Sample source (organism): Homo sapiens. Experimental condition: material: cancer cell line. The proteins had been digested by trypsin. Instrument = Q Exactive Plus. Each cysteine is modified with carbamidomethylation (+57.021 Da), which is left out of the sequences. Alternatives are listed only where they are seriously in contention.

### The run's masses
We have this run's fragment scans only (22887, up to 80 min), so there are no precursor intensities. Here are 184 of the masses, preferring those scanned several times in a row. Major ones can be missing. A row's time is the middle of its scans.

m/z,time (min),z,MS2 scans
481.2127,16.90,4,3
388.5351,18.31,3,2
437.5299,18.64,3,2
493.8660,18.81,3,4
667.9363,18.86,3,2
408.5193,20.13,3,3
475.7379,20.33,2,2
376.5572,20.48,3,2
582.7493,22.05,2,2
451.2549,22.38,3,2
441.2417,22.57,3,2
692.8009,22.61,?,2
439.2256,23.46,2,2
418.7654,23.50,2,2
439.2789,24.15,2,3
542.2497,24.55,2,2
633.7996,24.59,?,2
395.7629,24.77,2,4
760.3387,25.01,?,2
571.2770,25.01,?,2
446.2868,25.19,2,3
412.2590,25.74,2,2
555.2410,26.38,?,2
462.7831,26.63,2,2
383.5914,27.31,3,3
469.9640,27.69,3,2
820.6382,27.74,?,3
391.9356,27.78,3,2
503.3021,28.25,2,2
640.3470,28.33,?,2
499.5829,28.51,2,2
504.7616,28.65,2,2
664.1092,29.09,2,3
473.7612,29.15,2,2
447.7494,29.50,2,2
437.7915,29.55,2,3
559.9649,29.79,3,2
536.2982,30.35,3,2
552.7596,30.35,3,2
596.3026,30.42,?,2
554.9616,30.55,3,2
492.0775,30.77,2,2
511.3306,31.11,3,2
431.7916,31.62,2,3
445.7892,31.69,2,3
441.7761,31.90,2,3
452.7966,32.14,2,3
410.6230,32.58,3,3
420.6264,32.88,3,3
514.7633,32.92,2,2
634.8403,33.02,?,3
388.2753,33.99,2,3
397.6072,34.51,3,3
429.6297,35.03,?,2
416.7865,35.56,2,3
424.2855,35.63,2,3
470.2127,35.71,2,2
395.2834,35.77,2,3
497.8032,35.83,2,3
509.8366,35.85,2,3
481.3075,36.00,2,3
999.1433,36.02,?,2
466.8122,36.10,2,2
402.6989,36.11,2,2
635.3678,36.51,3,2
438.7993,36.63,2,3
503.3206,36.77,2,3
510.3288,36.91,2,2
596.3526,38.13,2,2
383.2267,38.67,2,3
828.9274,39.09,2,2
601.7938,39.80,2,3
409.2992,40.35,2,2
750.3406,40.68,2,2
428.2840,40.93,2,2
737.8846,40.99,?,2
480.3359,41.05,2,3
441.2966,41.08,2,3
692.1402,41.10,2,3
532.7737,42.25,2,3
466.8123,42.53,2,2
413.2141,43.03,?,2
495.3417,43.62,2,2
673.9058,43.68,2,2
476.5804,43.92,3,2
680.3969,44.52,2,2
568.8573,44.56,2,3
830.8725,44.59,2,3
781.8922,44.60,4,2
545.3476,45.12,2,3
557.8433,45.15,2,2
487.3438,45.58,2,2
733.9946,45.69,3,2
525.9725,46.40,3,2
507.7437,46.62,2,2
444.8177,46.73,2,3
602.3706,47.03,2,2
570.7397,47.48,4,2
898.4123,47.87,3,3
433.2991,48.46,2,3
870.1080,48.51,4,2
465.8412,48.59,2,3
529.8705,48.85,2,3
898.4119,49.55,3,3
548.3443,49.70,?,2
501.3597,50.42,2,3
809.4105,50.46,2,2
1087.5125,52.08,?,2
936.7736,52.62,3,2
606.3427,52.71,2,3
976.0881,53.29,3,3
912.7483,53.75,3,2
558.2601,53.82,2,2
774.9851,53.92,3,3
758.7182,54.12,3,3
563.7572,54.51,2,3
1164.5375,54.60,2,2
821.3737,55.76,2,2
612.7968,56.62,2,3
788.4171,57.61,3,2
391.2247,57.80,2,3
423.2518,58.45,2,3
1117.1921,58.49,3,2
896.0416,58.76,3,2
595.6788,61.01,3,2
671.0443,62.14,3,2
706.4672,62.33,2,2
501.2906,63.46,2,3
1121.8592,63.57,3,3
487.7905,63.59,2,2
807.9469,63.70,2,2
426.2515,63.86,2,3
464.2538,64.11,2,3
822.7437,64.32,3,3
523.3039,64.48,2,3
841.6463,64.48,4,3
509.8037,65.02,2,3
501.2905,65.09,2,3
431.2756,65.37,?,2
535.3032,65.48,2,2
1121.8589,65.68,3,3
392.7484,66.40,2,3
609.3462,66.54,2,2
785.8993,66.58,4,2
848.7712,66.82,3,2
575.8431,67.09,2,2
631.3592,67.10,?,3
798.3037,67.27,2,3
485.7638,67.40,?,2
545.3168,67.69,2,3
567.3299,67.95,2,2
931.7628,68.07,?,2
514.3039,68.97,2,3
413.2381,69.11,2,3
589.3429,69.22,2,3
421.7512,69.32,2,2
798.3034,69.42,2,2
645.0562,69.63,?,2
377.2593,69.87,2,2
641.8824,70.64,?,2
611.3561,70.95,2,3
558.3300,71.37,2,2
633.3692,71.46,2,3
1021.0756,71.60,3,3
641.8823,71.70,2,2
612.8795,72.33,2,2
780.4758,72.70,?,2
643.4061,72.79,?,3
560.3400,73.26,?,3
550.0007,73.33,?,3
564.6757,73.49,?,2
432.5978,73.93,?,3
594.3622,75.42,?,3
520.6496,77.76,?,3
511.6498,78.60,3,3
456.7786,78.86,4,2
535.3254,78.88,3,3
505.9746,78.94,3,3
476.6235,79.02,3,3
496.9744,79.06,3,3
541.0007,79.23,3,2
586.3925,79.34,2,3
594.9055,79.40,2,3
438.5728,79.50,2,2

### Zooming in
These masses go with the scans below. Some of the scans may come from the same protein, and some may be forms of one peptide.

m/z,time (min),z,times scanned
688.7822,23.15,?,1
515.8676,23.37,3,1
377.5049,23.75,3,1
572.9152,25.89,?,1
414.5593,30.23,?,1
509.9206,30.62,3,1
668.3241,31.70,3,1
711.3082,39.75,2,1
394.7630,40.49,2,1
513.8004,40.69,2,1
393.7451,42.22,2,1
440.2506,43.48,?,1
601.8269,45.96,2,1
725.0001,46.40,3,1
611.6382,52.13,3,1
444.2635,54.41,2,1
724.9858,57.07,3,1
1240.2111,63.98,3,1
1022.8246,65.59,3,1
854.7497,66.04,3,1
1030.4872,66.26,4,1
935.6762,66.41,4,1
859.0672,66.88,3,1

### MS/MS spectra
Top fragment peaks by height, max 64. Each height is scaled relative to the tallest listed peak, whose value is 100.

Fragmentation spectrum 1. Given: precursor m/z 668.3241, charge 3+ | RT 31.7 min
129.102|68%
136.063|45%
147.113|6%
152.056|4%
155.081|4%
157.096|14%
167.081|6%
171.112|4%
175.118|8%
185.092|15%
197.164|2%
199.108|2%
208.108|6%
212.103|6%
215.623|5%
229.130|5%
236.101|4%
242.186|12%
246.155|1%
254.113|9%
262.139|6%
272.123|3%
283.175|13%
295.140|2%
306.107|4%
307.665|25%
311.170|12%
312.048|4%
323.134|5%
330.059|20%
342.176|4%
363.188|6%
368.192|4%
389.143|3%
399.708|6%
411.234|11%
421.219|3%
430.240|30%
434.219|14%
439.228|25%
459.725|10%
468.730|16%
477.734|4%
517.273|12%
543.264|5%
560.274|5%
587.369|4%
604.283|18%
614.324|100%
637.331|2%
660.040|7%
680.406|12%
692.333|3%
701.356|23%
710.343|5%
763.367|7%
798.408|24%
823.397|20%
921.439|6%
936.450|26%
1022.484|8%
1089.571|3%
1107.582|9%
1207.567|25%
Peptide: LKPGGVGAPSSSS(ph)PSPSPSAR
Est. probability: 0.90
Alternatives: LKPGGVGAPSSS(ph)SPSPSPSAR 0.05
Positional isomers that this scan does not fully resolve.
Fragment matches for the leading candidate:
ion	m/z
int. GV-28	129.102
int. PG	155.081
int. GV	157.096
int. PS-18	167.081
y(1)	175.118
int. PS	185.092
int. PGG	212.103
y(4)^2+	215.623
y(2)-17	229.130
b(2)	242.186
y(2)	246.155
int. PSS-18	254.113
int. PSS	272.123
int. KPG	283.175
y(6)^2+	307.665
int. PGGV	311.170
y(7)-18^2+	342.176
int. PGGVG	368.192
y(8)^2+	399.708
y(4)	430.240
y(9)-98^2+	434.219
int. PGGVGA	439.228
y(10)-98^2+	477.734
y(5)	517.273
y(6)	614.324
b(8)	680.406
y(7)	701.356
y(8)	798.408
b(13)-98	1107.582

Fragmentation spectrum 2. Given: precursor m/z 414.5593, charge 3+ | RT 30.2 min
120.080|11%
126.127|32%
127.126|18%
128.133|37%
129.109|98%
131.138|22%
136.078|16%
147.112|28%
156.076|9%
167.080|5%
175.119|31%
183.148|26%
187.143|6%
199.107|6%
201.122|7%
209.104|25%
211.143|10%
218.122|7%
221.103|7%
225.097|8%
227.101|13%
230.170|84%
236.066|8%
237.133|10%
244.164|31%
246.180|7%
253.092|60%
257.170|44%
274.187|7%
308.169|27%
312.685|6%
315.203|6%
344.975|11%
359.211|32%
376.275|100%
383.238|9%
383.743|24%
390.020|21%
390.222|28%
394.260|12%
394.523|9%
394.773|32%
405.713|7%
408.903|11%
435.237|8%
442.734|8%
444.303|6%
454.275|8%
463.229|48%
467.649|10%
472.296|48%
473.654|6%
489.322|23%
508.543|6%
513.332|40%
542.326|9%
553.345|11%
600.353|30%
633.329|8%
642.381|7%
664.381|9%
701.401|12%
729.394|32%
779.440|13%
Peptide: DHPLPEVAHVK
Est. probability: 0.99
Alternatives: nothing close
Fragment matches:
ion	m/z
y(1)	147.112
a(2)	225.097
y(2)	246.180
b(2)	253.092
y(3)	383.238
y(7)^2+	390.222
y(4)	454.275
b(4)	463.229
y(5)	553.345
y(6)-18	664.381
y(7)	779.440

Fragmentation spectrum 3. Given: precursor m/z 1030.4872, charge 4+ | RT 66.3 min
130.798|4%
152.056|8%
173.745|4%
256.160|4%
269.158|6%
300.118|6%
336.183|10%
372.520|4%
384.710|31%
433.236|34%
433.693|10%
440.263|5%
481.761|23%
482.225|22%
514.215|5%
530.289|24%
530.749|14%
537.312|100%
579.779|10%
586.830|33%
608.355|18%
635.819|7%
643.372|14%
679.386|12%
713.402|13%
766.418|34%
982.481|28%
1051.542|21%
Peptide: GS(ph)PPRPPPPPPLLGTVSS(ph)PSSS(ph)PTHLWTGEVSAAPPPAR
Est. probability: 0.25
Alternatives: GS(ph)PPRPPPPPPLLGTVS(ph)SPSSS(ph)PTHLWTGEVSAAPPPAR 0.05; GS(ph)PPRPPPPPPLLGTVSSPSS(ph)S(ph)PTHLWTGEVSAAPPPAR 0.05; GS(ph)PPRPPPPPPLLGTVSS(ph)PSS(ph)SPTHLWTGEVSAAPPPAR 0.05
Positional isomers that this scan does not fully resolve.
Fragment matches for the leading candidate:
ion	m/z
y(5)^2+	269.158
b(7)-98^2+	336.183
b(8)-98^2+	384.710
b(9)-98^2+	433.236
b(8)^2+	433.693
y(4)	440.263
b(10)-98^2+	481.761
b(9)^2+	482.225
y(15)^3+	530.289
b(10)^2+	530.749
y(5)	537.312
b(12)-98^2+	586.830
y(6)	608.355
b(12)^2+	635.819
b(13)-98^2+	643.372
y(7)	679.386
y(8)	766.418
y(11)	1051.542

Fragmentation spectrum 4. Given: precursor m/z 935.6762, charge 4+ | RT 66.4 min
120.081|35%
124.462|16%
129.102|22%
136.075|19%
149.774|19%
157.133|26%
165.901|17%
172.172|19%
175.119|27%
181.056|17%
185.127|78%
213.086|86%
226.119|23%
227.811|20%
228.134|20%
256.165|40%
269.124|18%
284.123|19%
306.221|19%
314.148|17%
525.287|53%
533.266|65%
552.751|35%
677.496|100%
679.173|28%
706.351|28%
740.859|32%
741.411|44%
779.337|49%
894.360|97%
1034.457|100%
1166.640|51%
Peptide: LAALKDEPQTVPDVPSFGES(ph)PPLS(ph)PIDMDTQER
Est. probability: 0.70
Alternatives: LAALKDEPQTVPDVPS(ph)FGESPPLS(ph)PIDMDTQER 0.15
Positional isomers that this scan does not fully resolve.
Fragment matches for the leading candidate:
ion	m/z
imm. F	120.081
a(2)	157.133
y(1)	175.119
b(2)	185.127
int. PD	213.086
int. PQ	226.119
b(3)	256.165
b(10)-18^2+	525.287
y(4)	533.266
y(9)^2+	552.751
y(13)-98^2+	740.859
b(7)	741.411
y(6)	779.337
y(7)	894.360
b(11)	1166.640

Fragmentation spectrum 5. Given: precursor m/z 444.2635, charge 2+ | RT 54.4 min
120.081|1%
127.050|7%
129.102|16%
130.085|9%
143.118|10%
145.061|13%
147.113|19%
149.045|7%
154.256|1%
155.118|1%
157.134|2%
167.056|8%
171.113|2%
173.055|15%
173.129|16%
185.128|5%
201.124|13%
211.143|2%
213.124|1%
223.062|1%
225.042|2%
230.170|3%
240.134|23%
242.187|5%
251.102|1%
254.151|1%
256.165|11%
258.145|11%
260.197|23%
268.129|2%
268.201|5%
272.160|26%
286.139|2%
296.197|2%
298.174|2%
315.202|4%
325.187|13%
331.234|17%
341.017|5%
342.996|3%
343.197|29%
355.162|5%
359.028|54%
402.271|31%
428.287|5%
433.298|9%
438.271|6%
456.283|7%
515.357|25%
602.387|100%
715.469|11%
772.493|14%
Peptide: GITALDGLK
Est. probability: 0.80
Alternatives: nothing close
Fragment matches:
ion	m/z
y(1)-18	129.102
y(1)-17	130.085
a(2)	143.118
y(1)	147.113
b(2)	171.113
y(2)-18	242.187
b(3)-18	254.151
y(2)	260.197
b(3)	272.160
int. LDG	286.139
a(4)	315.202
b(4)-18	325.187
b(4)	343.197
a(5)	428.287
b(5)-18	438.271
b(5)	456.283

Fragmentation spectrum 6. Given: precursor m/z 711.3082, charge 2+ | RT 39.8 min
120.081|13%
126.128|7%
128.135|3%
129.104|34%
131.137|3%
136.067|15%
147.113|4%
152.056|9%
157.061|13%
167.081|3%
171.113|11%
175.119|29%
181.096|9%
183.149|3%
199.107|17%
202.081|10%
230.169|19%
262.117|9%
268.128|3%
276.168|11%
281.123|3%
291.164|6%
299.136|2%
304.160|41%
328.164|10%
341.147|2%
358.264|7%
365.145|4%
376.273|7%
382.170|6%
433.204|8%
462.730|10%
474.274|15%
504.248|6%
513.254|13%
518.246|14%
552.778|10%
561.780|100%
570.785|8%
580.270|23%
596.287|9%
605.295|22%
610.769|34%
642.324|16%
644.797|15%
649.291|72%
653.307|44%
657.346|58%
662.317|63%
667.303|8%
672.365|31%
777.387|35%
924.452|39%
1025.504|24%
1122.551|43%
Peptide: NSPTFKS(ph)FEER
Est. probability: 0.99
Alternatives: nothing close
Fragment matches:
ion	m/z
imm. F	120.081
int. PT-28	171.113
y(1)	175.119
int. PT-18	181.096
int. PT	199.107
b(2)	202.081
int. FK	276.168
b(3)-18	281.123
b(3)	299.136
y(2)	304.160
b(4)-18	382.170
y(3)	433.204
y(7)-98^2+	462.730
int. PTFK	474.274
y(8)-98^2+	513.254
y(9)-98^2+	561.780
y(4)	580.270
y(10)-98^2+	605.295
y(9)^2+	610.769
y(5)-98	649.291
parent-98^2+	662.317
y(6)-98	777.387
y(7)-98	924.452
y(8)-98	1025.504
y(9)-98	1122.551

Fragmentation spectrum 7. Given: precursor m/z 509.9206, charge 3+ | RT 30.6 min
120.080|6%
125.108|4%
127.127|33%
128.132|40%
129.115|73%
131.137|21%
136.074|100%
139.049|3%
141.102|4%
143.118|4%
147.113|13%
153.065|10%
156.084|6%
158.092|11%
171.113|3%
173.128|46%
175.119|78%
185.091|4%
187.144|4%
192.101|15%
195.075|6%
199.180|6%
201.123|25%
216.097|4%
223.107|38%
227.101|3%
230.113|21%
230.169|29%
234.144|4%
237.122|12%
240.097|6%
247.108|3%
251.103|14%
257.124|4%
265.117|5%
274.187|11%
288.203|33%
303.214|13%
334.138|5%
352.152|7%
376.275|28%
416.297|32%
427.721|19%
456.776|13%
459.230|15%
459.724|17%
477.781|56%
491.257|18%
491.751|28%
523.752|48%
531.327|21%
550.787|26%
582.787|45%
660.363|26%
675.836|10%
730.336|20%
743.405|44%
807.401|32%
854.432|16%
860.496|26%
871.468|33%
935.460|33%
Peptide: LSYTQQM(ox)EDLKR
Est. probability: 0.99
Alternatives: nothing close
Fragment matches:
ion	m/z
imm. R	129.115
imm. Y	136.074
y(1)-17	158.092
a(2)	173.128
y(1)	175.119
b(2)	201.123
int. SY-28	223.107
int. TQ	230.113
int. YT-28	237.122
int. YT-18	247.108
int. SY	251.103
int. QQ	257.124
int. YT	265.117
y(2)	303.214
int. SYT-18	334.138
int. SYT	352.152
y(3)	416.297
y(7)-18^2+	459.230
y(7)-17^2+	459.724
y(8)-17^2+	523.752
y(4)	531.327
y(9)-64^2+	550.787
y(9)^2+	582.787
y(5)	660.363
y(6)-64	743.405
y(6)	807.401
y(7)	935.460

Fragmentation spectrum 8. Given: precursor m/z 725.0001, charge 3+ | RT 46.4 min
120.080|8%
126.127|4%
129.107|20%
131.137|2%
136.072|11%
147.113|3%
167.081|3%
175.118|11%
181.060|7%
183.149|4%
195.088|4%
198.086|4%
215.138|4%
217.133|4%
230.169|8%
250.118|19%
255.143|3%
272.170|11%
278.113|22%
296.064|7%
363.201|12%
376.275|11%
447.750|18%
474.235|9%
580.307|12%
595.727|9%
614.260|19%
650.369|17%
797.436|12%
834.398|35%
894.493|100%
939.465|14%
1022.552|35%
Peptide: QS(ph)PLTYEDHGAPFAGHLPR
Est. probability: 0.99
Alternatives: nothing close
Fragment matches:
ion	m/z
imm. F	120.080
y(1)	175.118
int. HG	195.088
b(2)-98	198.086
int. LT	215.138
y(2)-17	255.143
y(2)	272.170
b(2)	296.064
y(8)^2+	447.750
y(11)^2+	580.307
b(10)-18^2+	595.727
y(6)	650.369
y(7)	797.436
y(15)^2+	834.398
y(8)	894.493
y(17)^2+	939.465
y(10)	1022.552

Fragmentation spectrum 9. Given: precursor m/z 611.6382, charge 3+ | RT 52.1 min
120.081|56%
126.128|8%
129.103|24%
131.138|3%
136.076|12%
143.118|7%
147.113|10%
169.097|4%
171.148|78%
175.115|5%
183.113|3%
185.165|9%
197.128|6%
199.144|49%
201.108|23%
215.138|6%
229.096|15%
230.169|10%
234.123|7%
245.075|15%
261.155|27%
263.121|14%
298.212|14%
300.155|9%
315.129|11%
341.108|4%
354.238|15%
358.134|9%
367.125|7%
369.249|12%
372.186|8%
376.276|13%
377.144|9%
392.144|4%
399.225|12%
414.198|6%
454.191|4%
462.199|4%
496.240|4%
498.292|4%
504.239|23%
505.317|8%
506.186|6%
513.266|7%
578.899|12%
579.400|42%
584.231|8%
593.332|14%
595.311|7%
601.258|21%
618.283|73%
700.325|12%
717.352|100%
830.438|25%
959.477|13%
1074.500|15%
Peptide: VVVAENFDEIVNNENK
Est. probability: 0.99
Alternatives: nothing close
Fragment matches:
ion	m/z
imm. F	120.081
y(1)-18	129.103
y(1)	147.113
a(2)	171.148
b(2)	199.144
int. DE	245.075
y(2)	261.155
b(3)	298.212
int. VAE	300.155
int. AEN	315.129
int. NNE	358.134
b(4)	369.249
y(3)-18	372.186
int. NFD	377.144
int. FDE	392.144
int. VVAE	399.225
int. VAEN	414.198
int. AENF	462.199
b(5)	498.292
y(4)	504.239
int. ENFD	506.186
b(6)-17	595.311
y(5)-17	601.258
y(5)	618.283
y(6)-17	700.325
y(6)	717.352
y(7)	830.438
y(8)	959.477
y(9)	1074.500

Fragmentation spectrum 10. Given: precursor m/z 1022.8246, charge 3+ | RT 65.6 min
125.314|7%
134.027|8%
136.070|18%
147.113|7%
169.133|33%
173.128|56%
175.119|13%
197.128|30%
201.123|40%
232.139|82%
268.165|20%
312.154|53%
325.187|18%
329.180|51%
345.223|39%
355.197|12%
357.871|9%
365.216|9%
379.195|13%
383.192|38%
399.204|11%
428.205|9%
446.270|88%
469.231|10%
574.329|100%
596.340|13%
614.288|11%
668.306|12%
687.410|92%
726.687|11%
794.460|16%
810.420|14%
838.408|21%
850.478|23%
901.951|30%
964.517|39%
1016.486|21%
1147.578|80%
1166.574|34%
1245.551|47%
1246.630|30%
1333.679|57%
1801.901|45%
Peptide: TVQPVAMGPDGLPVDASSVS(ph)NNYIQTLGR
Est. probability: 0.99
Alternatives: nothing close
Fragment matches:
ion	m/z
int. PV-28	169.133
a(2)	173.128
y(1)	175.119
int. PV	197.128
b(2)	201.123
y(2)	232.139
int. PVA	268.165
b(3)-17	312.154
int. VQP	325.187
b(3)	329.180
y(3)	345.223
int. PDGL	383.192
int. PVAM	399.204
y(4)	446.270
y(5)	574.329
b(6)	596.340
y(6)	687.410
y(7)	850.478
y(17)-98^2+	901.951
y(8)	964.517
y(10)-98	1147.578
b(12)	1166.574
y(10)	1245.551
y(12)-98	1333.679

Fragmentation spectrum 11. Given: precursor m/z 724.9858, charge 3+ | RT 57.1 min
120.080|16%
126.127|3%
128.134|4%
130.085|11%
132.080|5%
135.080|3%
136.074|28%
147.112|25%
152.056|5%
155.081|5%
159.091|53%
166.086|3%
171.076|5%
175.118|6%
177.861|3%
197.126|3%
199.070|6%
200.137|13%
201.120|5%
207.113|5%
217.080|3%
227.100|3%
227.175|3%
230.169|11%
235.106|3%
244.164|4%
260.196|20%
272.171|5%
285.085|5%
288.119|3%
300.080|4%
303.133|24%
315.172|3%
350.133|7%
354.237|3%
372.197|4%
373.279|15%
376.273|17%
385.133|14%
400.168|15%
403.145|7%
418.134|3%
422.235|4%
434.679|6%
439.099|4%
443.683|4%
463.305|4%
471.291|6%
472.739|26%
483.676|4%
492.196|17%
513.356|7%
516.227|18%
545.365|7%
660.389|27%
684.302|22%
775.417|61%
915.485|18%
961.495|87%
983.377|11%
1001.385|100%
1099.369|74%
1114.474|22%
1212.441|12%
Peptide: RGTGQS(ph)DDSDIWDDTALIK
Est. probability: 0.95
Alternatives: nothing close
Fragment matches:
ion	m/z
y(1)-17	130.085
y(1)	147.112
imm. W	159.091
int. DT-18	199.070
int. DT	217.080
int. LI	227.175
y(2)	260.196
int. DTA	288.119
b(3)	315.172
b(4)	372.197
y(3)	373.279
b(8)-98^2+	400.168
int. DDTA	403.145
b(9)-98^2+	443.683
y(8)-17^2+	472.739
y(5)	545.365
y(6)	660.389
b(7)-98	684.302
y(7)	775.417
y(8)	961.495
b(10)-98	1001.385
b(10)	1099.369
b(11)-98	1114.474
b(11)	1212.441

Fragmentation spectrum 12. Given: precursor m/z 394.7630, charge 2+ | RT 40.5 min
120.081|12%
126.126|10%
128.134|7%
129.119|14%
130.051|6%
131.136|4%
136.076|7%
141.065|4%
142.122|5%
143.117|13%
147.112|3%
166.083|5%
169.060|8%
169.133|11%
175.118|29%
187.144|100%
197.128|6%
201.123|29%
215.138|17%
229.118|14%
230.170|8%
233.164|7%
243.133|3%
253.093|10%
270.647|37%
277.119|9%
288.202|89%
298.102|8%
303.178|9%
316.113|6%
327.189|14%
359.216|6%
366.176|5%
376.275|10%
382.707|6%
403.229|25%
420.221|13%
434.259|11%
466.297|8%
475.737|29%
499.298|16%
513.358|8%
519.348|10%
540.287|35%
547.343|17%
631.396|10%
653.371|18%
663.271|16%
Peptide: no confident match

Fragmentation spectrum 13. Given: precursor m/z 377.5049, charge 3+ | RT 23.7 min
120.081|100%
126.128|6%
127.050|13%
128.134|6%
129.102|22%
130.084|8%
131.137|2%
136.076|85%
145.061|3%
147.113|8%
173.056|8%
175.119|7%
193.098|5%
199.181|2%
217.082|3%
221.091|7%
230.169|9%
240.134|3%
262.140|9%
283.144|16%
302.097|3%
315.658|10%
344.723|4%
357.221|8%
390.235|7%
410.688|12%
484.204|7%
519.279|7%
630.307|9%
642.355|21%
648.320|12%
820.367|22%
Peptide: FYGDEEKDK
Est. probability: 0.99
Alternatives: nothing close
Fragment matches:
ion	m/z
imm. F	120.081
y(1)-18	129.102
y(1)-17	130.084
imm. Y	136.076
int. GD-28	145.061
y(1)	147.113
int. GD	173.056
int. YG-28	193.098
int. YG	221.091
y(2)	262.140
a(2)	283.144
int. GDE	302.097
y(5)-18^2+	315.658
y(3)	390.235
y(7)^2+	410.688
y(4)	519.279
y(5)-18	630.307
y(5)	648.320
y(7)	820.367

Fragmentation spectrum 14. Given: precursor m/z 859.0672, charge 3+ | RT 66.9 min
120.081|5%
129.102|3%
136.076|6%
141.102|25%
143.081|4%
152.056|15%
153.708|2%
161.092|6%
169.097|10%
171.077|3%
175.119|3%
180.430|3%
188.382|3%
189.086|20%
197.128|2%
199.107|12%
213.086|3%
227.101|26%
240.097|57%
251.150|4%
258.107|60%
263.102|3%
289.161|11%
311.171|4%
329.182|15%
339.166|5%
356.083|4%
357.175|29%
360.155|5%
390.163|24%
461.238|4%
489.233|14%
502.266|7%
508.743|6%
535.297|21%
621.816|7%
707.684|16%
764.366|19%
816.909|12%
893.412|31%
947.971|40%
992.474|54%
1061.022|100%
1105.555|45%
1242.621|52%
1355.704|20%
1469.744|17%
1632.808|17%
Peptide: TSS(ph)VPEYVYNLHLVENDFVGGR
Est. probability: 0.85
Alternatives: TS(ph)SVPEYVYNLHLVENDFVGGR 0.10
Positional isomers that this scan does not fully resolve.
Fragment matches for the leading candidate:
ion	m/z
imm. F	120.081
imm. Y	136.076
a(2)	161.092
b(2)-18	171.077
y(1)	175.119
b(2)	189.086
int. VP	197.128
int. PE-28	199.107
int. PE	227.101
int. LH	251.150
b(3)-98	258.107
int. DF	263.102
y(3)	289.161
b(3)	356.083
b(4)-98	357.175
int. PEY	390.163
int. VPEY	489.233
y(5)	535.297
y(11)^2+	621.816
y(7)	764.366
y(14)^2+	816.909
y(8)	893.412
y(16)^2+	947.971
y(9)	992.474
y(18)^2+	1061.022
y(10)	1105.555
y(11)	1242.621
y(12)	1355.704
y(13)	1469.744
y(14)	1632.808

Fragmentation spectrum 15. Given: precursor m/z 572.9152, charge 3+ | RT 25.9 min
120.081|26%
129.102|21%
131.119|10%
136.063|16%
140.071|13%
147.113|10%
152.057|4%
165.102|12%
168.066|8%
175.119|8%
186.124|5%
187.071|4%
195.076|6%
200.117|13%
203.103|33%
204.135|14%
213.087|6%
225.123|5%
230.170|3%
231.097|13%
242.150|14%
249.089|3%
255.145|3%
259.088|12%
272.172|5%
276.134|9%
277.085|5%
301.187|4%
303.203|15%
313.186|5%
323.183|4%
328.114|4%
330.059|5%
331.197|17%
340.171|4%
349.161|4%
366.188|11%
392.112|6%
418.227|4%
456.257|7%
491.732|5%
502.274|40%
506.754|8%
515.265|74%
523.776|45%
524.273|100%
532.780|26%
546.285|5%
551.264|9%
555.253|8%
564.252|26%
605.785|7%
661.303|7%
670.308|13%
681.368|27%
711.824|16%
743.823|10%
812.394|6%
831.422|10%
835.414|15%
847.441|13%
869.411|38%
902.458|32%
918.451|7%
Peptide: TEM(ox)EDLM(ox)SSKDDVGK
Est. probability: 0.99
Alternatives: nothing close
Fragment matches:
ion	m/z
y(1)-18	129.102
y(1)	147.113
y(2)-18	186.124
a(2)	203.103
y(2)	204.135
b(2)-18	213.087
b(2)	231.097
y(3)	303.203
y(4)	418.227
y(9)^2+	491.732
y(11)^2+	605.785
y(12)-18^2+	661.303
y(12)^2+	670.308
y(13)-64^2+	711.824
y(13)^2+	743.823
y(8)	835.414
y(9)-64	918.451

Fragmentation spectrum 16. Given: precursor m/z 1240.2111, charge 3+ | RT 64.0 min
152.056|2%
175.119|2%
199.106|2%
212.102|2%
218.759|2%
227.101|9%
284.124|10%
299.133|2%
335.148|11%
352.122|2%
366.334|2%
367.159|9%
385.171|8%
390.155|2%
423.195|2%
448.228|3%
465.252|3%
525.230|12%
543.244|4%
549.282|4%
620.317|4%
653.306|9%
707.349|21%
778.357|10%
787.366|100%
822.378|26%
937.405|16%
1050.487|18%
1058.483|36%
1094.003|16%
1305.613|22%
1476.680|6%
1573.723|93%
Peptide: LAS(ph)PSGSTSS(ph)GLEVVAPEGTSAPGGGPGTLDDSATICR
Est. probability: 0.15
Alternatives: LAS(ph)PSGSTS(ph)SGLEVVAPEGTSAPGGGPGTLDDSATICR 0.15; LAS(ph)PSGS(ph)TSSGLEVVAPEGTSAPGGGPGTLDDSATICR 0.15; LAS(ph)PS(ph)GSTSSGLEVVAPEGTSAPGGGPGTLDDSATICR 0.15
Positional isomers that this scan does not fully resolve.
Fragment matches for the leading candidate:
ion	m/z
y(1)	175.119
int. PE-28	199.106
int. PGG	212.102
int. PE	227.101
int. PEG	284.124
y(2)	335.148
b(3)	352.122
int. PEGT	385.171
int. PGGGPG	423.195
y(3)	448.228
int. PEGTSA	543.244
y(4)	549.282
y(5)	620.317
y(12)^2+	653.306
y(6)	707.349
y(16)-18^2+	778.357
y(16)^2+	787.366
y(7)	822.378
y(8)	937.405
y(9)	1050.487
y(22)^2+	1058.483
y(23)^2+	1094.003
y(12)	1305.613
y(15)	1476.680
y(16)	1573.723

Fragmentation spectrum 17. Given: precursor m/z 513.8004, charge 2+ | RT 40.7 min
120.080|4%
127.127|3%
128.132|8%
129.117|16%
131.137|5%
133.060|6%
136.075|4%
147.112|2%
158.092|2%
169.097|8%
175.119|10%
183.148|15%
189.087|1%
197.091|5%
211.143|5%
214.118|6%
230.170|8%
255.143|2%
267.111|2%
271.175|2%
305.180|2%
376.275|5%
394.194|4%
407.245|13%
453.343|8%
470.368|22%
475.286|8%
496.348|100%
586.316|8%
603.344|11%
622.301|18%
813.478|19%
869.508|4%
Peptide: VNPIQGLASK
Est. probability: 0.90
Alternatives: nothing close
Fragment matches:
ion	m/z
y(1)	147.112
b(2)-17	197.091
b(2)	214.118
y(3)	305.180
y(8)^2+	407.245
y(5)	475.286
y(6)-17	586.316
y(6)	603.344
y(8)	813.478

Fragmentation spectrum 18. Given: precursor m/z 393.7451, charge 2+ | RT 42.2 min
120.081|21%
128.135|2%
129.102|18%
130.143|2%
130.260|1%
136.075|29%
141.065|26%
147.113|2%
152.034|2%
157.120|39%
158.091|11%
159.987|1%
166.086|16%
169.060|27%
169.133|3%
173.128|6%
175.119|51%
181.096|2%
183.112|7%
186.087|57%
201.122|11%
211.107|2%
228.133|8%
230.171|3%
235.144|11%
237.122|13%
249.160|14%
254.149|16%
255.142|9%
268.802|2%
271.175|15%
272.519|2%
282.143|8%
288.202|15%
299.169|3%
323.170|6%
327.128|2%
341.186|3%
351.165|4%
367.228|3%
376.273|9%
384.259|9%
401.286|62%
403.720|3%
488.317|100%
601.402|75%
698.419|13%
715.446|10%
Peptide: ANLSLLR
Est. probability: 0.99
Alternatives: nothing close
Fragment matches:
ion	m/z
a(2)	158.091
b(2)-17	169.060
int. LS-28	173.128
y(1)	175.119
int. LS-18	183.112
b(2)	186.087
int. LS	201.122
int. NL	228.133
a(3)	271.175
b(3)-17	282.143
y(2)	288.202
b(3)	299.169
y(3)-17	384.259
y(3)	401.286
y(4)	488.317
y(5)	601.402
y(6)-17	698.419
y(6)	715.446

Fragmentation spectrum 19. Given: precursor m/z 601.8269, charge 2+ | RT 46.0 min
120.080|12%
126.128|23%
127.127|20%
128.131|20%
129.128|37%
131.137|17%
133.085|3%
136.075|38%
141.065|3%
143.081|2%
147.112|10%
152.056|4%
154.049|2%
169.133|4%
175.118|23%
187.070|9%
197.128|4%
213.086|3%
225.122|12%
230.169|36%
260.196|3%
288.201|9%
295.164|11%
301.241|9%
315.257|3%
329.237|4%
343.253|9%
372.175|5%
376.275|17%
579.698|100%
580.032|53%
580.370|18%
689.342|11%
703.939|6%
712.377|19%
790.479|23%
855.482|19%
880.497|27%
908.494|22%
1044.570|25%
Peptide: unknown

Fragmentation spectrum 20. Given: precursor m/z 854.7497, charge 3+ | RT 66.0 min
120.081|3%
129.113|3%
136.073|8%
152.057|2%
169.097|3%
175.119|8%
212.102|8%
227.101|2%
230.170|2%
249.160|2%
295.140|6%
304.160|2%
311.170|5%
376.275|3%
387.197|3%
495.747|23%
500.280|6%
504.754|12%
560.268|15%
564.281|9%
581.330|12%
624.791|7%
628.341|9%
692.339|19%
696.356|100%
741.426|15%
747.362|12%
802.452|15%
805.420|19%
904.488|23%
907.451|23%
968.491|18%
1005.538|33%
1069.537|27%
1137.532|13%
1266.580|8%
Peptide: TKGFFDPNTEENLTYLQLM(ox)ER
Est. probability: 0.90
Alternatives: nothing close
Fragment matches:
ion	m/z
imm. F	120.081
imm. R	129.113
imm. Y	136.073
y(1)	175.119
int. PN	212.102
y(2)	304.160
y(3)-64	387.197
b(9)-18^2+	495.747
y(4)-64	500.280
b(10)-18^2+	560.268
y(4)	564.281
b(11)-18^2+	624.791
y(5)-64	628.341
y(5)	692.339
y(6)-64	741.426
b(13)^2+	747.362
y(6)	805.420
y(7)-64	904.488
y(7)	968.491
y(8)-64	1005.538
y(8)	1069.537
b(10)	1137.532
b(11)	1266.580

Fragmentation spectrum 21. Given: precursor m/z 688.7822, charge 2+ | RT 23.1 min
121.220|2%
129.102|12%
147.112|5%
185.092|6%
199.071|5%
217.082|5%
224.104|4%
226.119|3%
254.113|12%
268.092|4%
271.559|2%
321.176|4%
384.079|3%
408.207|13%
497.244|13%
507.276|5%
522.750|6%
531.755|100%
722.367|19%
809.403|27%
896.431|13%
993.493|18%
Peptide: DTS(ph)PSSGSAVSSSK
Est. probability: 0.98
Alternatives: nothing close
Fragment matches:
ion	m/z
y(1)-18	129.102
y(1)	147.112
int. PS	185.092
b(2)-18	199.071
b(2)	217.082
y(3)	321.176
b(3)	384.079
y(4)	408.207
y(11)^2+	497.244
y(5)	507.276
y(12)-98^2+	531.755
y(8)	722.367
y(9)	809.403
y(10)	896.431

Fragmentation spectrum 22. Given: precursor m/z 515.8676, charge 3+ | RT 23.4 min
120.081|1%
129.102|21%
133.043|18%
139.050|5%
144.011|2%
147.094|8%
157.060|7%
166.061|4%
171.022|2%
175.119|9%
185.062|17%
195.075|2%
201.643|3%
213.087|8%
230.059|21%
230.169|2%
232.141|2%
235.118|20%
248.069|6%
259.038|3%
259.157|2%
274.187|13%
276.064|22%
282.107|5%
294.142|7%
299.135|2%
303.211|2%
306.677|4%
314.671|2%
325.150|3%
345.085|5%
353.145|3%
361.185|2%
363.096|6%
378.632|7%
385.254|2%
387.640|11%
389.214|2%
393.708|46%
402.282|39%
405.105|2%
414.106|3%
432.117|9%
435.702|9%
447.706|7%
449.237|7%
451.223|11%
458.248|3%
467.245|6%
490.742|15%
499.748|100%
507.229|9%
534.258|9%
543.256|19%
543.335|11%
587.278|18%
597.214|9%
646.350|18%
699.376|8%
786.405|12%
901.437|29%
Peptide: CDSSPDS(ph)AEDVRK
Est. probability: 0.99
Alternatives: nothing close
Fragment matches:
ion	m/z
y(1)-18	129.102
a(1)	133.043
y(3)^2+	201.643
int. PD	213.087
a(2)	248.069
y(4)^2+	259.157
b(2)	276.064
y(2)	303.211
y(5)-18^2+	314.671
b(3)-18	345.085
b(3)	363.096
y(3)-17	385.254
y(7)-98^2+	393.708
y(3)	402.282
b(4)-18	432.117
y(8)-98^2+	451.223
y(9)-98^2+	499.748
y(10)-98^2+	543.256
y(5)	646.350
y(6)-18	699.376
y(7)-98	786.405
y(8)-98	901.437

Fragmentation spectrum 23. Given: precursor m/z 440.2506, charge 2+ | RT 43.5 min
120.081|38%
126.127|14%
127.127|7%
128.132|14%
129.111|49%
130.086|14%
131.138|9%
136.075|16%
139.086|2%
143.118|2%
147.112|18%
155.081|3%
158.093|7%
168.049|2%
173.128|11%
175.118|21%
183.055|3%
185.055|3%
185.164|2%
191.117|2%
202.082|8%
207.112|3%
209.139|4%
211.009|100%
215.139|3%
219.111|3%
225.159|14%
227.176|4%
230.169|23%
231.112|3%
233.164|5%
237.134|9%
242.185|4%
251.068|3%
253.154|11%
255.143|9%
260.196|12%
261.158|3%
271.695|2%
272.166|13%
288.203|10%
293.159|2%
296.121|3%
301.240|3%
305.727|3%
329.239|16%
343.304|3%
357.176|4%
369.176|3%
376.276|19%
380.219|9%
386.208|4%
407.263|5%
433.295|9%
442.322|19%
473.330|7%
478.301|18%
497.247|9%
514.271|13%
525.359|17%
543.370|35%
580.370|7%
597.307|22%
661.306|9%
Peptide: SNSLAFIK
Est. probability: 0.80
Alternatives: nothing close
Fragment matches:
ion	m/z
imm. F	120.081
y(1)-17	130.086
y(1)	147.112
b(2)-17	185.055
b(2)	202.082
y(2)-18	242.185
y(2)	260.196
y(3)	407.263
y(4)	478.301

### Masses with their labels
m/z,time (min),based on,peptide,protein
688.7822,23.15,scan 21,DTS(ph)PSSGSAVSSSK,PPHLN1
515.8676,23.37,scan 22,CDSSPDS(ph)AEDVRK,"AHSG of Bos taurus, a contaminant"
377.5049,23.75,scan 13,FYGDEEKDK,CALR
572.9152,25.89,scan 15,TEM(ox)EDLM(ox)SSKDDVGK,MYH9
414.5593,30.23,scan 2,DHPLPEVAHVK,COX4I1
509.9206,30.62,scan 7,LSYTQQM(ox)EDLKR,MYH6
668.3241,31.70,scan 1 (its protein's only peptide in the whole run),LKPGGVGAPSSSS(ph)PSPSPSAR (site uncertain),SYMPK (rests on one peptide)
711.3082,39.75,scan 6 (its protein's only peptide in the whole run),NSPTFKS(ph)FEER,TPD52L1 (rests on one peptide)
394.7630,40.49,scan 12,unknown,-
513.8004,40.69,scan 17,VNPIQGLASK,COX4I1
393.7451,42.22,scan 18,ANLSLLR,SFPQ
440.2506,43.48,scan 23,SNSLAFIK (uncertain),"DYNC1H1, if the peptide is right"
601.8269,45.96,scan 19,unknown,-
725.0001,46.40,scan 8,QS(ph)PLTYEDHGAPFAGHLPR,NCOR2
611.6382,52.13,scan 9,VVVAENFDEIVNNENK,PDIA3
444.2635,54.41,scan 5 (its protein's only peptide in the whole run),GITALDGLK (uncertain),"APRG1, if the peptide is right (rests on one peptide)"
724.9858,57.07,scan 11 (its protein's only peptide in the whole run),RGTGQS(ph)DDSDIWDDTALIK,SMN1 (rests on one peptide)
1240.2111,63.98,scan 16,LAS(ph)PSGSTSS(ph)GLEVVAPEGTSAPGGGPGTLDDSATICR (only a guess),"TRIM28, if the peptide is right"
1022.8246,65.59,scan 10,TVQPVAMGPDGLPVDASSVS(ph)NNYIQTLGR,CTNND1
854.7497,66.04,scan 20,TKGFFDPNTEENLTYLQLM(ox)ER,PLEC
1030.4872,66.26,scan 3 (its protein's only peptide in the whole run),GS(ph)PPRPPPPPPLLGTVSS(ph)PSSS(ph)PTHLWTGEVSAAPPPAR (only a guess),"FAM117B, if the peptide is right (rests on one peptide)"
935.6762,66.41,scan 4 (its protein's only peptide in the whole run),LAALKDEPQTVPDVPSFGES(ph)PPLS(ph)PIDMDTQER (site uncertain),JUND (rests on one peptide)
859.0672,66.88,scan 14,TSS(ph)VPEYVYNLHLVENDFVGGR (site uncertain),PKP2

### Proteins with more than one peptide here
- Scans 2 and 17: 2 peptides of Cytochrome c oxidase subunit 4 isoform 1, mitochondrial (COX4I1, P13073). These scans cover residues 43-53 and 150-159 of its 169 residues.